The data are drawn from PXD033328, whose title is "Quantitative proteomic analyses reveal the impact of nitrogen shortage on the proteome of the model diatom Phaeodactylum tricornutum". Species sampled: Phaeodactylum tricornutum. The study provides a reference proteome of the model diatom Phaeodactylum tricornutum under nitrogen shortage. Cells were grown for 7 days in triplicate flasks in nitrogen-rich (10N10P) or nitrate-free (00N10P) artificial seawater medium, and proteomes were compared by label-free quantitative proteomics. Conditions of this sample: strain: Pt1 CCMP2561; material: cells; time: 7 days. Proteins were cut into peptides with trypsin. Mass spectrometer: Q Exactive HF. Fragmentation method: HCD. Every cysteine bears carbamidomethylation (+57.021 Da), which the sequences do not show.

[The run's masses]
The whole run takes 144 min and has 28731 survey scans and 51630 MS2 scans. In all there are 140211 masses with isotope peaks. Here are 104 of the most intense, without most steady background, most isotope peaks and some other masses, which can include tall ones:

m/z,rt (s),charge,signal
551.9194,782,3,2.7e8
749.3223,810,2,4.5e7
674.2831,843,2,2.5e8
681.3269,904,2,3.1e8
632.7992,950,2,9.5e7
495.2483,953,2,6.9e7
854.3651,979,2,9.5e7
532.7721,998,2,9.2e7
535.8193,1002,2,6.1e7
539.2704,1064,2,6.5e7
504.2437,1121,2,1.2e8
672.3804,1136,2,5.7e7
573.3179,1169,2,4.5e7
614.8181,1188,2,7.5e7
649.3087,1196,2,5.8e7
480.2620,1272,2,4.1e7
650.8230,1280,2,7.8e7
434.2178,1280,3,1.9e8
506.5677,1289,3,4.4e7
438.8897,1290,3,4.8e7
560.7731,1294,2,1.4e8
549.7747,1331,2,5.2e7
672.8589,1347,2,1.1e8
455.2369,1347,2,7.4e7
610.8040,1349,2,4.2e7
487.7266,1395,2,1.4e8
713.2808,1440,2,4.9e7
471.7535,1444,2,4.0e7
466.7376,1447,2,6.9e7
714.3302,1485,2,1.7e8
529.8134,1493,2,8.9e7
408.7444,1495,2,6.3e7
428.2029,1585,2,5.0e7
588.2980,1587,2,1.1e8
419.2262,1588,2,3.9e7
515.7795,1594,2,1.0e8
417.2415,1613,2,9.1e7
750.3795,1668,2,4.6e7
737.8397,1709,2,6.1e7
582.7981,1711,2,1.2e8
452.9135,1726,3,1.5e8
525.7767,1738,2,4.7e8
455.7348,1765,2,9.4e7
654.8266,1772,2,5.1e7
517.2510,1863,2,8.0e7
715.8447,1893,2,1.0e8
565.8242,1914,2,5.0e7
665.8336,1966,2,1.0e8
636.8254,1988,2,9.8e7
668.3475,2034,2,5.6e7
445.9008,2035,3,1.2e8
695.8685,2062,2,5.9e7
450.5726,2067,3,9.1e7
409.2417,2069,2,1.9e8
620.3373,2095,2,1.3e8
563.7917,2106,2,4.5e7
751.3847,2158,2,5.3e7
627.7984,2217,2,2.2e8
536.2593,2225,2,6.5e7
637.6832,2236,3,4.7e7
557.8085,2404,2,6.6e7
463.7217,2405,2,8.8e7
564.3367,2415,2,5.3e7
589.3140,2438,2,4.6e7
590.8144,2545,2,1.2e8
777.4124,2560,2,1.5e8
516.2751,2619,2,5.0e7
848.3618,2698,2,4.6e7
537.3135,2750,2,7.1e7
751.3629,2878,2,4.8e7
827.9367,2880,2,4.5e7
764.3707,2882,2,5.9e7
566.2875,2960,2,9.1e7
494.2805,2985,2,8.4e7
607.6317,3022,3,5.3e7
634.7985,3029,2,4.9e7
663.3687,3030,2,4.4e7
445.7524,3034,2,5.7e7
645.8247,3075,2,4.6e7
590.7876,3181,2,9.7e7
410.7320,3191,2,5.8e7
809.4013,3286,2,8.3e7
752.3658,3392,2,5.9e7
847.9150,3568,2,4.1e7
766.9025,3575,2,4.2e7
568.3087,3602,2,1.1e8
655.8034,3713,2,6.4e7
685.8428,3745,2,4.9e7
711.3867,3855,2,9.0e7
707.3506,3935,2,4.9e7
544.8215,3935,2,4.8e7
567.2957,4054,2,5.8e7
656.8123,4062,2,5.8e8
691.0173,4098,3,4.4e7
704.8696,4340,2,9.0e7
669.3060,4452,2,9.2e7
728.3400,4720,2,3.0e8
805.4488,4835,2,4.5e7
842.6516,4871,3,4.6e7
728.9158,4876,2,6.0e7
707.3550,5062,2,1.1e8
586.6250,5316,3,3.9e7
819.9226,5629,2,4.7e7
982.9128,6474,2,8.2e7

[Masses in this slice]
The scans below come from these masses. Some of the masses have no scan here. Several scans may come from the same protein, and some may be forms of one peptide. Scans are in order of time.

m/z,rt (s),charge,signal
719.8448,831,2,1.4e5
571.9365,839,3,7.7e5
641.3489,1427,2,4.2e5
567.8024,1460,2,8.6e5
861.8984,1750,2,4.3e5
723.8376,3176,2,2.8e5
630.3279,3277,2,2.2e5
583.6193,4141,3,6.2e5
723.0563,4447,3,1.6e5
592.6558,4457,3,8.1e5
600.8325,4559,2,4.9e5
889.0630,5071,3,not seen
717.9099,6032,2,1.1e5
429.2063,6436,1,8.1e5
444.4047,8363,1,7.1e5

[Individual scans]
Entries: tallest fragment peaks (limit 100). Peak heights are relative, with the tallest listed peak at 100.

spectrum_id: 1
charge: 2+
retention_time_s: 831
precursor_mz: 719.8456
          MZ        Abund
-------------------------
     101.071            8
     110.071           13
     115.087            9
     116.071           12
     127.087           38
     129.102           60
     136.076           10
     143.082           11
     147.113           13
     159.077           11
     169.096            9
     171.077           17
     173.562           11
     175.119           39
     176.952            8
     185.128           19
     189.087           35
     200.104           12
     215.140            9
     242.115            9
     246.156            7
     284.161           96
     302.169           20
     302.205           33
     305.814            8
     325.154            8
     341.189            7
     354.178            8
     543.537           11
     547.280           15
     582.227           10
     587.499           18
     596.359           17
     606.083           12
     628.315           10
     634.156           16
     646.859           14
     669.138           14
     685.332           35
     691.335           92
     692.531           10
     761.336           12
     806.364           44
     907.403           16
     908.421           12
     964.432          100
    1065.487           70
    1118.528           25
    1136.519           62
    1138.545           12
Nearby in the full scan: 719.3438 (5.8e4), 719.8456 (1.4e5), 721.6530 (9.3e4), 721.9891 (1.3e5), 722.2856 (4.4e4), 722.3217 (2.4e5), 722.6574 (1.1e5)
Fragment assignments:
mz,ion
175.119,y1+ +R
547.280,y5+
691.335,y7+ +GS
806.364,y8+ +D
907.403,y9+ +T
964.432,y10+ +G
1065.487,y11+ +T
1136.519,y12+ +A
189.087,b2+ +ST
302.169,b3+ +I
341.189,y3-H2O+
171.077,b2-H2O+
284.161,b3-H2O+
159.077,int TG
185.128,int IA
215.140,int TI
Proposed sequence: STIATGTDGSSTSPR isolated at M+1
Match confidence: 0.99

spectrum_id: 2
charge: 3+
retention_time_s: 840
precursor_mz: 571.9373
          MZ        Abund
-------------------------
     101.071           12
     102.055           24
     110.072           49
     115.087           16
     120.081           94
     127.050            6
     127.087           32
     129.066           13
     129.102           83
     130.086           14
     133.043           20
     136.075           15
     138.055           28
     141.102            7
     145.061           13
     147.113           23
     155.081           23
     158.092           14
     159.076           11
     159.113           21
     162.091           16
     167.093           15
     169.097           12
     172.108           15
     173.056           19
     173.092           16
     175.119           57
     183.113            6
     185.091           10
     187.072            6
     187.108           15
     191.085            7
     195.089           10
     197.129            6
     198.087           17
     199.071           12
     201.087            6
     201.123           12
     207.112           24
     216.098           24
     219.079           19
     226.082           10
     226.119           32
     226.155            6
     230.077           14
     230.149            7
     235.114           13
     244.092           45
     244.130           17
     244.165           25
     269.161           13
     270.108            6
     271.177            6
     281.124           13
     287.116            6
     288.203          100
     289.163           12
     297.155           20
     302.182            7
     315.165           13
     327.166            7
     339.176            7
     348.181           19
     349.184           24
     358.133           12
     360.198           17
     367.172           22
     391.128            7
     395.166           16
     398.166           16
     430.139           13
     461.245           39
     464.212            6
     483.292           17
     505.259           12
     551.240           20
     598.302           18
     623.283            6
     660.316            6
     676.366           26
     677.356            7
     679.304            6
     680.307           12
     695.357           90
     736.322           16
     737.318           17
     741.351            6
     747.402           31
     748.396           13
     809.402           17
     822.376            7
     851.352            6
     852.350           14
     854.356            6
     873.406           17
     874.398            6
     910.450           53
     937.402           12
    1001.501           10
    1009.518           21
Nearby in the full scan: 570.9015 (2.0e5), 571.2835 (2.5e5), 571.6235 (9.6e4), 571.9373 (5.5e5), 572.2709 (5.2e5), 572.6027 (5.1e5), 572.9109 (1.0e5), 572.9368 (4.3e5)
Fragment assignments:
mz,ion
175.119,y1+ +R
289.163,y3+ +GG
360.198,y4+ +A
461.245,y5+ +T
598.302,y6+ +H
695.357,y7+ +P
348.181,y7++
809.402,y8+ +N
910.450,y9+ +T
1009.518,y10+ +V
505.259,y10++
173.056,b2+ +GD
244.092,b3+ +A
391.128,b4+ +M(+15.99)
158.092,y1-NH3+
677.356,y7-H2O+
339.176,y7-H2O++
226.082,b3-H2O+
398.166,b5-CH4SO+
145.061,a2+
216.098,a3+
226.119,int GSV-H2O
244.130,int GSV
297.155,int VTN-H2O
315.165,int VTN
367.172,int HTAG
110.072,immonium H
Proposed sequence: GDAM(+15.99)AGSVVTNPHTAGGR
Match confidence: 0.99

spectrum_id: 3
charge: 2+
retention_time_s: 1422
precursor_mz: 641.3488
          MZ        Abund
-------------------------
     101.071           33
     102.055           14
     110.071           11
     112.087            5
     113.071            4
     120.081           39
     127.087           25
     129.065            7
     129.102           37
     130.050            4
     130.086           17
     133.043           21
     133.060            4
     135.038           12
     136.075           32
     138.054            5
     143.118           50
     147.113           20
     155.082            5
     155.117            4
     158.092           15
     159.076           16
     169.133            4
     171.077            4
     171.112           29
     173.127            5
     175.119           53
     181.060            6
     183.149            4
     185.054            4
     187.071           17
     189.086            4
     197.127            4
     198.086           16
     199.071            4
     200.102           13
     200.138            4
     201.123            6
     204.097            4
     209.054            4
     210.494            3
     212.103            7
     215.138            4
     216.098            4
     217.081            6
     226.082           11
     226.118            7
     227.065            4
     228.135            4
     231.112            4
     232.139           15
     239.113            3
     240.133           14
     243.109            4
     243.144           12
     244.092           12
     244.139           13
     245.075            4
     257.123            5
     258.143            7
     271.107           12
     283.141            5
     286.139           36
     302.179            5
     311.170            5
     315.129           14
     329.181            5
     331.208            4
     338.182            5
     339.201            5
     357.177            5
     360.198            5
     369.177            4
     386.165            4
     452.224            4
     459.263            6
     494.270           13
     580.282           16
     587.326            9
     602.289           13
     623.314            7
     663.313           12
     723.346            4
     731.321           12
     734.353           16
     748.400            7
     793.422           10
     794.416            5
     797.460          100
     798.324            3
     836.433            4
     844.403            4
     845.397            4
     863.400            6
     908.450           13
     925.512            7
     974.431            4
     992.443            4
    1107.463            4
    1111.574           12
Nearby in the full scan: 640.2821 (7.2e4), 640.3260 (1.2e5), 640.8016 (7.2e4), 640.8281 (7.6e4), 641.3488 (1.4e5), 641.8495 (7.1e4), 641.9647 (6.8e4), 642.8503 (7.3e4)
Fragment assignments:
mz,ion
175.119,y1+ +R
232.139,y2+ +G
360.198,y3+ +Q
459.263,y4+ +V
587.326,y5+ +Q
797.460,y7+ +PL
925.512,y8+ +Q
1111.574,y10+ +DA
171.112,b2+ +AV
286.139,b3+ +D
357.177,b4+ +A
158.092,y1-NH3+
143.118,a2+
258.143,a3+
329.181,a4+
315.129,int DAQ
339.201,int QPL
101.071,immonium Q
112.087,immonium R-NH3
Proposed sequence: AVDAQPLQVQGR
Match confidence: 0.99

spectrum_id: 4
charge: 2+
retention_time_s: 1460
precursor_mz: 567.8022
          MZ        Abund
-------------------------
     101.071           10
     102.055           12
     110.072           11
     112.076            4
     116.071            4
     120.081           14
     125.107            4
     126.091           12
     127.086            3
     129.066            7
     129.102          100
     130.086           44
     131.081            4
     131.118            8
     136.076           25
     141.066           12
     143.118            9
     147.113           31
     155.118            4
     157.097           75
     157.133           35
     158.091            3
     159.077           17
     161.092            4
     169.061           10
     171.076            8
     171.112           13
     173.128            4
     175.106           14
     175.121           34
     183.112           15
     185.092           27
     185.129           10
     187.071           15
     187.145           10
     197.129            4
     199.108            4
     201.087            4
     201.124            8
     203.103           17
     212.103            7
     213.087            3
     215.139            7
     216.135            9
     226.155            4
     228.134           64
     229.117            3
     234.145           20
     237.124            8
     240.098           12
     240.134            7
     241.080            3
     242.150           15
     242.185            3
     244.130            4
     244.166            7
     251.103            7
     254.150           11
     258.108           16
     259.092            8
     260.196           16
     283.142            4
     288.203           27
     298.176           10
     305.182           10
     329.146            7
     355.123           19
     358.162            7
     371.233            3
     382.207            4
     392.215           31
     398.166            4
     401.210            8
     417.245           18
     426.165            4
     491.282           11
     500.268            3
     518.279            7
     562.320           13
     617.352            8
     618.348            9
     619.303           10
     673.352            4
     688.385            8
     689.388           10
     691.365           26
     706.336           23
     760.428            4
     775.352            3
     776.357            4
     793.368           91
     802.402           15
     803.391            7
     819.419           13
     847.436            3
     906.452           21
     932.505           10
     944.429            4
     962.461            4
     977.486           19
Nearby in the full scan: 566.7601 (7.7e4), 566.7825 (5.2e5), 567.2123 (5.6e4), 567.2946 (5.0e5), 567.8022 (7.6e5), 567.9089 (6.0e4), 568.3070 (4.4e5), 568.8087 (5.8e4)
Fragment assignments:
mz,ion
147.113,y1+ +K
234.145,y2+ +S
305.182,y3+ +A
392.215,y4+ +S
491.282,y5+ +V
562.320,y6+ +A
691.365,y7+ +E
819.419,y8+ +Q
932.505,y9+ +L
203.103,b2+ +TT
129.102,y1-H2O+
130.086,y1-NH3+
216.135,y2-H2O+
673.352,y7-H2O+
802.402,y8-NH3+
401.210,y8-H2O++
185.092,b2-H2O+
298.176,b3-H2O+
175.106,a2+
329.146,int QEA
101.071,immonium Q
102.055,immonium E
Proposed sequence: TTLQEAVSASK
Match confidence: 0.99
Probable co-eluting peptide: EGADAAVEEIK (2+), giving b2+ 187.071, b3+ 258.108, y2+ 260.196, y4+ 518.279, y5+ 617.352, y6+ 688.385

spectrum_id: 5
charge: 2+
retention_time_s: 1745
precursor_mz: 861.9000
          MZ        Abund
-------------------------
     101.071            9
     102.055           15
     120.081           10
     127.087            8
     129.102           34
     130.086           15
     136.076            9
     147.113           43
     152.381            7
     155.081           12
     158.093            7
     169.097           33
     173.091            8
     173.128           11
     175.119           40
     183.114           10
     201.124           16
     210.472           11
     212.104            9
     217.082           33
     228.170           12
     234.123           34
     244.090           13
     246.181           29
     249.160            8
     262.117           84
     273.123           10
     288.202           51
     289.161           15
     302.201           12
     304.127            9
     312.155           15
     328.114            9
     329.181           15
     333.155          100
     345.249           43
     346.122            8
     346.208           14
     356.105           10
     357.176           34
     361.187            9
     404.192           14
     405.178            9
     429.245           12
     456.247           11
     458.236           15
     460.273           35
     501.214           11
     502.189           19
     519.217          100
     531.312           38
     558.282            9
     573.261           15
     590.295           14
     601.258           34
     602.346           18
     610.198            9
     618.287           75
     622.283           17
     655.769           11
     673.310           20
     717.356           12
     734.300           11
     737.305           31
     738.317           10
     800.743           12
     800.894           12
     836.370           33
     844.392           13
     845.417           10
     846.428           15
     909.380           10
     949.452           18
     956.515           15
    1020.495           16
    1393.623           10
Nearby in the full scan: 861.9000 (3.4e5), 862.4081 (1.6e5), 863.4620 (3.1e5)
Fragment assignments:
mz,ion
147.113,y1+ +K
346.208,y3+ +QA
622.283,y5+ +EM(+15.99)
737.305,y6+ +D
836.370,y7+ +V
949.452,y8+ +L
1020.495,y9+ +A
201.124,b2+ +LS
129.102,y1-H2O+
130.086,y1-NH3+
329.181,y3-NH3+
429.245,y4-CH4SO+
558.282,y5-CH4SO+
673.310,y6-CH4SO+
183.114,b2-H2O+
312.155,b3-H2O+
173.128,a2+
101.071,immonium Q
102.055,immonium E
Proposed sequence: LSEEDQALVDEM(+15.99)QAK isolated at M+1
Match confidence: 0.98

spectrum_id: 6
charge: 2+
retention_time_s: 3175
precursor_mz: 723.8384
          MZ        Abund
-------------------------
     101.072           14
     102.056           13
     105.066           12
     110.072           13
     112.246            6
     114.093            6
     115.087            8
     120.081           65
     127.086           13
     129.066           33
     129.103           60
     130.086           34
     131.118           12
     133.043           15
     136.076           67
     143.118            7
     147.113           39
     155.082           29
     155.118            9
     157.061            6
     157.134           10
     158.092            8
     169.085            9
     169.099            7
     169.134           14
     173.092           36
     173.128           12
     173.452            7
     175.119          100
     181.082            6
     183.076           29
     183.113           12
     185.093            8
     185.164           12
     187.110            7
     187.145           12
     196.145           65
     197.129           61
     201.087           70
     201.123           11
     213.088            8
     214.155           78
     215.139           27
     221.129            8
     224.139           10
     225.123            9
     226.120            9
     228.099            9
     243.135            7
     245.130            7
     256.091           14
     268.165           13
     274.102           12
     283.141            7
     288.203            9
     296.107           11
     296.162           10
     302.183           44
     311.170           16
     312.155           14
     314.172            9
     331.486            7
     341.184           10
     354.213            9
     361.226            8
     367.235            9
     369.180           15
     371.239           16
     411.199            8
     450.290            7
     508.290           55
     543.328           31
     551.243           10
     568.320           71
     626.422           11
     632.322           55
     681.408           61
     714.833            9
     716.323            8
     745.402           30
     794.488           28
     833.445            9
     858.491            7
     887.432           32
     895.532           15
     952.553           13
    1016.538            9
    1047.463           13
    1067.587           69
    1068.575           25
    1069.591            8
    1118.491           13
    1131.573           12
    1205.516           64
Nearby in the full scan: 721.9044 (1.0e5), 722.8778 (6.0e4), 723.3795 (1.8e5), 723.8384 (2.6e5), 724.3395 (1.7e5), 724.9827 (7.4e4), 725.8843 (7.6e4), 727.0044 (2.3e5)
Fragment assignments:
mz,ion
175.119,y1+ +R
361.226,y3+ +SV
508.290,y4+ +F
887.432,y7+ +YTD
1047.463,y8+ +C
1118.491,y9+ +A
1205.516,y10+ +S
158.092,y1-NH3+
551.243,y9-NH3++
224.139,b2-H2O+
225.123,b2-NH3+
311.170,b3-H2O+
312.155,b3-NH3+
101.072,a1+
214.155,a2+
714.833,precursor-H2O++
120.081,immonium F
133.043,immonium C(cam)
136.076,immonium Y
Proposed sequence: QISACYTDFSVR
Match confidence: 0.99

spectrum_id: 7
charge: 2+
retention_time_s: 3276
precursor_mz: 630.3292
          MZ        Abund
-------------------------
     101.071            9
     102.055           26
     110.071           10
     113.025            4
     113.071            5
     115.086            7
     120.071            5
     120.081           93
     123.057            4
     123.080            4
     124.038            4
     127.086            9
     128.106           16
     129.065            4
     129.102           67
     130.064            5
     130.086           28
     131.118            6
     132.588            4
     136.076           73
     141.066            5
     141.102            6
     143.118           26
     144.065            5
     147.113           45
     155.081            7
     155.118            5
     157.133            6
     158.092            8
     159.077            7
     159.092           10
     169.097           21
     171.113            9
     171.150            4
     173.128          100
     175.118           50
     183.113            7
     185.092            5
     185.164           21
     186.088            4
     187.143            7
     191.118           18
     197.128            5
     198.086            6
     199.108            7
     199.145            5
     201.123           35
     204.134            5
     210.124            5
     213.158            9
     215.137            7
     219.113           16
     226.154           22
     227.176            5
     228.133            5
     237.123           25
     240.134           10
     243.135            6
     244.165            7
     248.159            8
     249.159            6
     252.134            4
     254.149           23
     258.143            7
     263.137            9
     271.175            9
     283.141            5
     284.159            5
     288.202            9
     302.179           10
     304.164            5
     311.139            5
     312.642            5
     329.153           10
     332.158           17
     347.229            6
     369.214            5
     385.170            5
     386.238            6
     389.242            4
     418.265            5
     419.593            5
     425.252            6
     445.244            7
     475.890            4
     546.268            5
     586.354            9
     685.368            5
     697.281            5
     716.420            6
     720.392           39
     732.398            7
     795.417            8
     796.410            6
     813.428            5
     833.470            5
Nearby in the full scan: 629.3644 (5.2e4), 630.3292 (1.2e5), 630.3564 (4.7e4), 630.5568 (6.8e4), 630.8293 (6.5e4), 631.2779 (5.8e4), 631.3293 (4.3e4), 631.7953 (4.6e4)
Fragment assignments:
mz,ion
147.113,y1+ +K
248.159,y2+ +T
347.229,y3+ +V
418.265,y4+ +A
795.417,y7+ +TEF
201.123,b2+ +SL
129.102,y1-H2O+
130.086,y1-NH3+
183.113,b2-H2O+
284.159,b3-H2O+
173.128,a2+
102.055,immonium E
120.081,immonium F
136.076,immonium Y
Proposed sequence: SLTYTEFAVTK
Match confidence: 0.80
Other contenders: another sequence or form (0.20)

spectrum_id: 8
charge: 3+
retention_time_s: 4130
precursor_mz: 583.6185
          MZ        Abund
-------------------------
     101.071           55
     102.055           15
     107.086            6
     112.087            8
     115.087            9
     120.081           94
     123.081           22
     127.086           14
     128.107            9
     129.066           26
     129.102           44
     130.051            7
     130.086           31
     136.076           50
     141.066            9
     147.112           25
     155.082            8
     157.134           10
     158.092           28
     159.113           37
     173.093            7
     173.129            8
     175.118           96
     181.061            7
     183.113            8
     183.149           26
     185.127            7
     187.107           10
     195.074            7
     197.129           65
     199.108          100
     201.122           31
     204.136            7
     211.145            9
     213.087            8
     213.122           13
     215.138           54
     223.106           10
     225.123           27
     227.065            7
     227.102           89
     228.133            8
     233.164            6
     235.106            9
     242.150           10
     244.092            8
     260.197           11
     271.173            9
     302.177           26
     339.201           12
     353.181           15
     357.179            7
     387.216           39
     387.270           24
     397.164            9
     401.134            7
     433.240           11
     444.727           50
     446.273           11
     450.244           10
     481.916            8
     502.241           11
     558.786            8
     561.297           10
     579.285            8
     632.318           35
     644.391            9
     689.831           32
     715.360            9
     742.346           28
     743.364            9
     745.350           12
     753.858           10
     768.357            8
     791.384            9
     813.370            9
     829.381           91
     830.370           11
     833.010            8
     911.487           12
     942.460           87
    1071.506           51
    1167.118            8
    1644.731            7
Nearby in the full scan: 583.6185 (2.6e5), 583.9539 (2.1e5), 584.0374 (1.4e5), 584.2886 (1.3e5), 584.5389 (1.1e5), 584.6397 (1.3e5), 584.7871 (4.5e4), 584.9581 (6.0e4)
Fragment assignments:
mz,ion
175.118,y1+ +R
387.270,y3+ +VL
387.216,y6++ +RDD
444.727,y7++ +D
502.241,y8++ +D
558.786,y9++ +I
632.318,y10++ +F
689.831,y11++ +D
753.858,y12++ +Q
158.092,y1-NH3+
271.173,y2-NH3+
745.350,y12-NH3++
225.123,b2-H2O+
353.181,b3-H2O+
102.055,a1+
215.138,a2+
357.179,int LQD
101.071,immonium Q
112.087,immonium R-NH3
120.081,immonium F
Proposed sequence: ELQDFIDDRDDVLR
Match confidence: 0.99

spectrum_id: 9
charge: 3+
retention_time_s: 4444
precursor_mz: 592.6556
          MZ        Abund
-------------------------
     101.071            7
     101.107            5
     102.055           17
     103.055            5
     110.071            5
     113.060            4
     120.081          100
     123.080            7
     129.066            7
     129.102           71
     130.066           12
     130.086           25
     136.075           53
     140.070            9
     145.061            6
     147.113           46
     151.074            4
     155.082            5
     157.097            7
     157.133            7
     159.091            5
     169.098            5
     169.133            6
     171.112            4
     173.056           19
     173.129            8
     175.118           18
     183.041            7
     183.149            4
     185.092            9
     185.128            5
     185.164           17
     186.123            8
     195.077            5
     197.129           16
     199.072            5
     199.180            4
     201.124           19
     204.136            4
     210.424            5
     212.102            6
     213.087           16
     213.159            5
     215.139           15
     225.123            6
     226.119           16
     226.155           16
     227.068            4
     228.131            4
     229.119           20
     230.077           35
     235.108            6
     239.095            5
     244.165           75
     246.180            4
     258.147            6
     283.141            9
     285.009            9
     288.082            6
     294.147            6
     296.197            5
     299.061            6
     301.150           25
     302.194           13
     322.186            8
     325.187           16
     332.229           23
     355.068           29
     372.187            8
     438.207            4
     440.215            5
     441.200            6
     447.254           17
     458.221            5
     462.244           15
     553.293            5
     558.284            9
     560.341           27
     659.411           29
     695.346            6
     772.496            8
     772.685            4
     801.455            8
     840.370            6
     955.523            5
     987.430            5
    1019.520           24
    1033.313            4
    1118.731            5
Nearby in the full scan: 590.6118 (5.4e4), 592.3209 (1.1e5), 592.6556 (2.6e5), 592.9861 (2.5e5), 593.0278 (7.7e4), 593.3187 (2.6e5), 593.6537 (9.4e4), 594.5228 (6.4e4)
Fragment assignments: none
Proposed sequence: unassigned
A peptide near this m/z would explain some peaks: QTVEIDGDFLVLDGKK (3+), giving y1+ 147.113, y3+ 332.229, y4+ 447.254, b4+ 458.221, y5+ 560.341, y6+ 659.411, y7+ 772.496

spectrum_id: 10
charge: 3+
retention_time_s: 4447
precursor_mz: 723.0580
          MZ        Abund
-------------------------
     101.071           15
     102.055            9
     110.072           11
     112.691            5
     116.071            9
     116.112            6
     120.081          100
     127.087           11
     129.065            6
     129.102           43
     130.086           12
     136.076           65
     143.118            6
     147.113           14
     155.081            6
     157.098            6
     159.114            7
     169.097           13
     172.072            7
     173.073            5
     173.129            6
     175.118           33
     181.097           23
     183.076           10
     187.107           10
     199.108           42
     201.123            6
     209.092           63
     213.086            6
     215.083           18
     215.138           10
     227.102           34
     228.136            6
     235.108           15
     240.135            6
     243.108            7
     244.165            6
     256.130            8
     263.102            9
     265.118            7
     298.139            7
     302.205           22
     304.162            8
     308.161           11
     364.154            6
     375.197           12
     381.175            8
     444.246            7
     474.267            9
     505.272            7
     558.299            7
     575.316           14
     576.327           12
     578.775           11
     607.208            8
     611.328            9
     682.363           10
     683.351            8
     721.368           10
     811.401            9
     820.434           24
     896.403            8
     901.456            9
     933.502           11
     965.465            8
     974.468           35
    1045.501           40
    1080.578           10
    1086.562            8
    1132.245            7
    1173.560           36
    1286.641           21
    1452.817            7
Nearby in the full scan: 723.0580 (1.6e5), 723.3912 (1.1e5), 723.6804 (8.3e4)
Fragment assignments:
mz,ion
147.113,y1+ +K
575.316,y6+
1086.562,y11+
157.098,b2+ +VG
228.136,b3+ +A
721.368,b8+
820.434,b9+ +V
933.502,b10+ +I
1080.578,b11+ +F
130.086,y1-NH3+
201.123,y2-NH3+
558.299,y6-NH3+
901.456,y9-NH3+
129.102,a2+
298.139,int PAE
101.071,immonium Q
102.055,immonium E
110.072,immonium H
120.081,immonium F
Proposed sequence: VGAADVHAVIFPAETLAGTQAK isolated at M+1
Match confidence: 0.80
Other contenders: another sequence or form (0.20)

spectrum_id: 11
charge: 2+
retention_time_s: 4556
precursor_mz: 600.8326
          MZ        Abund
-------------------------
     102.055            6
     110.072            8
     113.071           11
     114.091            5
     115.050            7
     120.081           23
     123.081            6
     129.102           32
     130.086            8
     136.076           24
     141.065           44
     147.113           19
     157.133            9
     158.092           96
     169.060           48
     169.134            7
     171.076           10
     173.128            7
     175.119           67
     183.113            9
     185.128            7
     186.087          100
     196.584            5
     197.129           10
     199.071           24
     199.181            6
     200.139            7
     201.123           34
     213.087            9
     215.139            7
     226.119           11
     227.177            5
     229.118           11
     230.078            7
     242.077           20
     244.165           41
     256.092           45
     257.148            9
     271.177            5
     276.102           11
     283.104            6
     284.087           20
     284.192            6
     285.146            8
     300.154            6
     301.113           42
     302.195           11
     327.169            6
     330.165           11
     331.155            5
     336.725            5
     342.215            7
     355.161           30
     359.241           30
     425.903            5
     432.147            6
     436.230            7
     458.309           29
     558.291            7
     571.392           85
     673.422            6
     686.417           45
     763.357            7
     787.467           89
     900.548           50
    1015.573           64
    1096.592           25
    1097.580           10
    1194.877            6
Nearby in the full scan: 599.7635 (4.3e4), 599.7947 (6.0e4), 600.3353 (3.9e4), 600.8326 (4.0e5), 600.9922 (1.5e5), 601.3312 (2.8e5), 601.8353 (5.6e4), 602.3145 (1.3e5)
Fragment assignments:
mz,ion
175.119,y1+ +R
359.241,y3+ +AL
458.309,y4+ +V
571.392,y5+ +L
686.417,y6+ +D
787.467,y7+ +T
900.548,y8+ +L
1015.573,y9+ +D
186.087,b2+ +NA
301.113,b3+ +D
271.177,y2-NH3+
342.215,y3-NH3+
169.060,b2-NH3+
283.104,b3-H2O+
284.087,b3-NH3+
158.092,a2+
157.133,int AL-CO
185.128,int AL
197.129,int LT-H2O
201.123,int DL-CO
215.139,int LT
229.118,int DL
300.154,int ADL
330.165,int DLT
Proposed sequence: NADLTDLVALR
Match confidence: 0.99

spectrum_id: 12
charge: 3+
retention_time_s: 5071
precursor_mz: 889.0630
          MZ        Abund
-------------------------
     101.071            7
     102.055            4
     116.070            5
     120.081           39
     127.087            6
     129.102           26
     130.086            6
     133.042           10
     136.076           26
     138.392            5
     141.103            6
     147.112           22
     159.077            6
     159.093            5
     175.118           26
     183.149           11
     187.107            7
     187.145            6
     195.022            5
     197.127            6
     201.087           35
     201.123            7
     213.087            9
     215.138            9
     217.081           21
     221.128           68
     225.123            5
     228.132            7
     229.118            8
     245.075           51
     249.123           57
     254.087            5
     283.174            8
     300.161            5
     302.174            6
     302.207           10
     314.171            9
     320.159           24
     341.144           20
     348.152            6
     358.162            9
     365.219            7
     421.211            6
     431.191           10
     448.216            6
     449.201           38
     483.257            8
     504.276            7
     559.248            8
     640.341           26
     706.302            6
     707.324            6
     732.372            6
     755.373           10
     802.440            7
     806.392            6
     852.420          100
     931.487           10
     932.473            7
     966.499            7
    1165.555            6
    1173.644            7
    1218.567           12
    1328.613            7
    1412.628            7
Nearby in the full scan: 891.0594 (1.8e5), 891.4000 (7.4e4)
Fragment assignments:
mz,ion
175.118,y1+ +R
504.276,y4+ +SLE
1218.567,y11+
1412.628,y13+ +GH
245.075,b2+ +DE
358.162,b3+ +L
217.081,a2+
101.071,immonium Q
102.055,immonium E
120.081,immonium F
133.042,immonium C(cam)
Proposed sequence: DELCPGGVEFFGHGDAQDLDSLER isolated at M+2
Match confidence: 0.55
Other contenders: another sequence or form (0.45)

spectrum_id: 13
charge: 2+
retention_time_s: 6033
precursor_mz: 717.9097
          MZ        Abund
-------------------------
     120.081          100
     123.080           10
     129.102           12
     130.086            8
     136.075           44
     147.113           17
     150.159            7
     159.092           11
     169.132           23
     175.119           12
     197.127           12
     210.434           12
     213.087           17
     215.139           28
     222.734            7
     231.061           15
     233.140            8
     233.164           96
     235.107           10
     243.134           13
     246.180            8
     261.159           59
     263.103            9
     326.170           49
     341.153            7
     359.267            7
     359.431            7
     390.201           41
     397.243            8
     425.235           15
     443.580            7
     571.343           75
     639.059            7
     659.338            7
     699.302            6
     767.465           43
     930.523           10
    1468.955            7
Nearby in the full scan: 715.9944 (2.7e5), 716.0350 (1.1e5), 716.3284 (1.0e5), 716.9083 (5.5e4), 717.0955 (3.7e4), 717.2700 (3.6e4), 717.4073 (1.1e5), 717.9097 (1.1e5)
Fragment assignments:
mz,ion
147.113,y1+ +K
246.180,y2+ +V
359.267,y3+ +L
571.343,y5+ +PD
767.465,y7+ +PV
930.523,y8+ +Y
261.159,b2+ +FI
390.201,b3+ +E
129.102,y1-H2O+
130.086,y1-NH3+
233.164,a2+
169.132,int PV-CO
197.127,int PV
213.087,int PD
215.139,int IE-CO
243.134,int IE
326.170,int PDL
425.235,int VPDL
120.081,immonium F
136.075,immonium Y
Proposed sequence: FIELYPVPDLVK isolated at M+2
Match confidence: 0.99

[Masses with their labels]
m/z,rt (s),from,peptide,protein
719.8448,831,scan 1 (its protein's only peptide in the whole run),STIATGTDGSSTSPR isolated at M+1,Cystathionine gamma-synthase (B7GC92) (rests on one peptide)
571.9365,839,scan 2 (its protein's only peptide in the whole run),GDAM(+15.99)AGSVVTNPHTAGGR,Cystathionine gamma-synthase (B7GC92) (rests on one peptide)
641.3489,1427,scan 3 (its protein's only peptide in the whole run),AVDAQPLQVQGR,RRM domain-containing protein (A0A8J9S106) (rests on one peptide)
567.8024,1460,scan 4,TTLQEAVSASK,Uncharacterized protein (B7G6H4)
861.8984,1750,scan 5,LSEEDQALVDEM(+15.99)QAK isolated at M+1,Uncharacterized protein (B7G6H4)
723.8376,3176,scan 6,QISACYTDFSVR,Uncharacterized protein (B7G6H4)
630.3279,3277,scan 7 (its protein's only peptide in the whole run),SLTYTEFAVTK (uncertain),"Saccharopine dehydrogenase NADP binding domain-containing protein (A0A8J9X0Q9), if the peptide is right (rests on one peptide)"
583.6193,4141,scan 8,ELQDFIDDRDDVLR,Uncharacterized protein (B7G6H4)
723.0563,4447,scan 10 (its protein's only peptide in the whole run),VGAADVHAVIFPAETLAGTQAK isolated at M+1 (uncertain),"Cystathionine gamma-synthase (B7GC92), if the peptide is right (rests on one peptide)"
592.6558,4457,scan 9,unknown,-
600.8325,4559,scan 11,NADLTDLVALR,Uncharacterized protein (B7G6H4)
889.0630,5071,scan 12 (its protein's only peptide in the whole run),DELCPGGVEFFGHGDAQDLDSLER isolated at M+2 (uncertain),"Cystathionine gamma-synthase (B7GC92), if the peptide is right (rests on one peptide)"
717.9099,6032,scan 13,FIELYPVPDLVK isolated at M+2,Uncharacterized protein (B7G6H4)
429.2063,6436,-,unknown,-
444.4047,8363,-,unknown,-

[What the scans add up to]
- Scans 1 and 2: 2 peptides of Cystathionine gamma-synthase (PHATRDRAFT_49903, B7GC92). These scans cover residues 82-96 and 465-482 of its 654 residues. Scans 10 and 12 may belong here too.
- Scans 4, 5, 6, 8, 11 and 13: 6 peptides of Uncharacterized protein (PHATRDRAFT_48248, B7G6H4). These scans cover residues 57-85, 458-481, 491-501 and 629-639 of its 780 residues.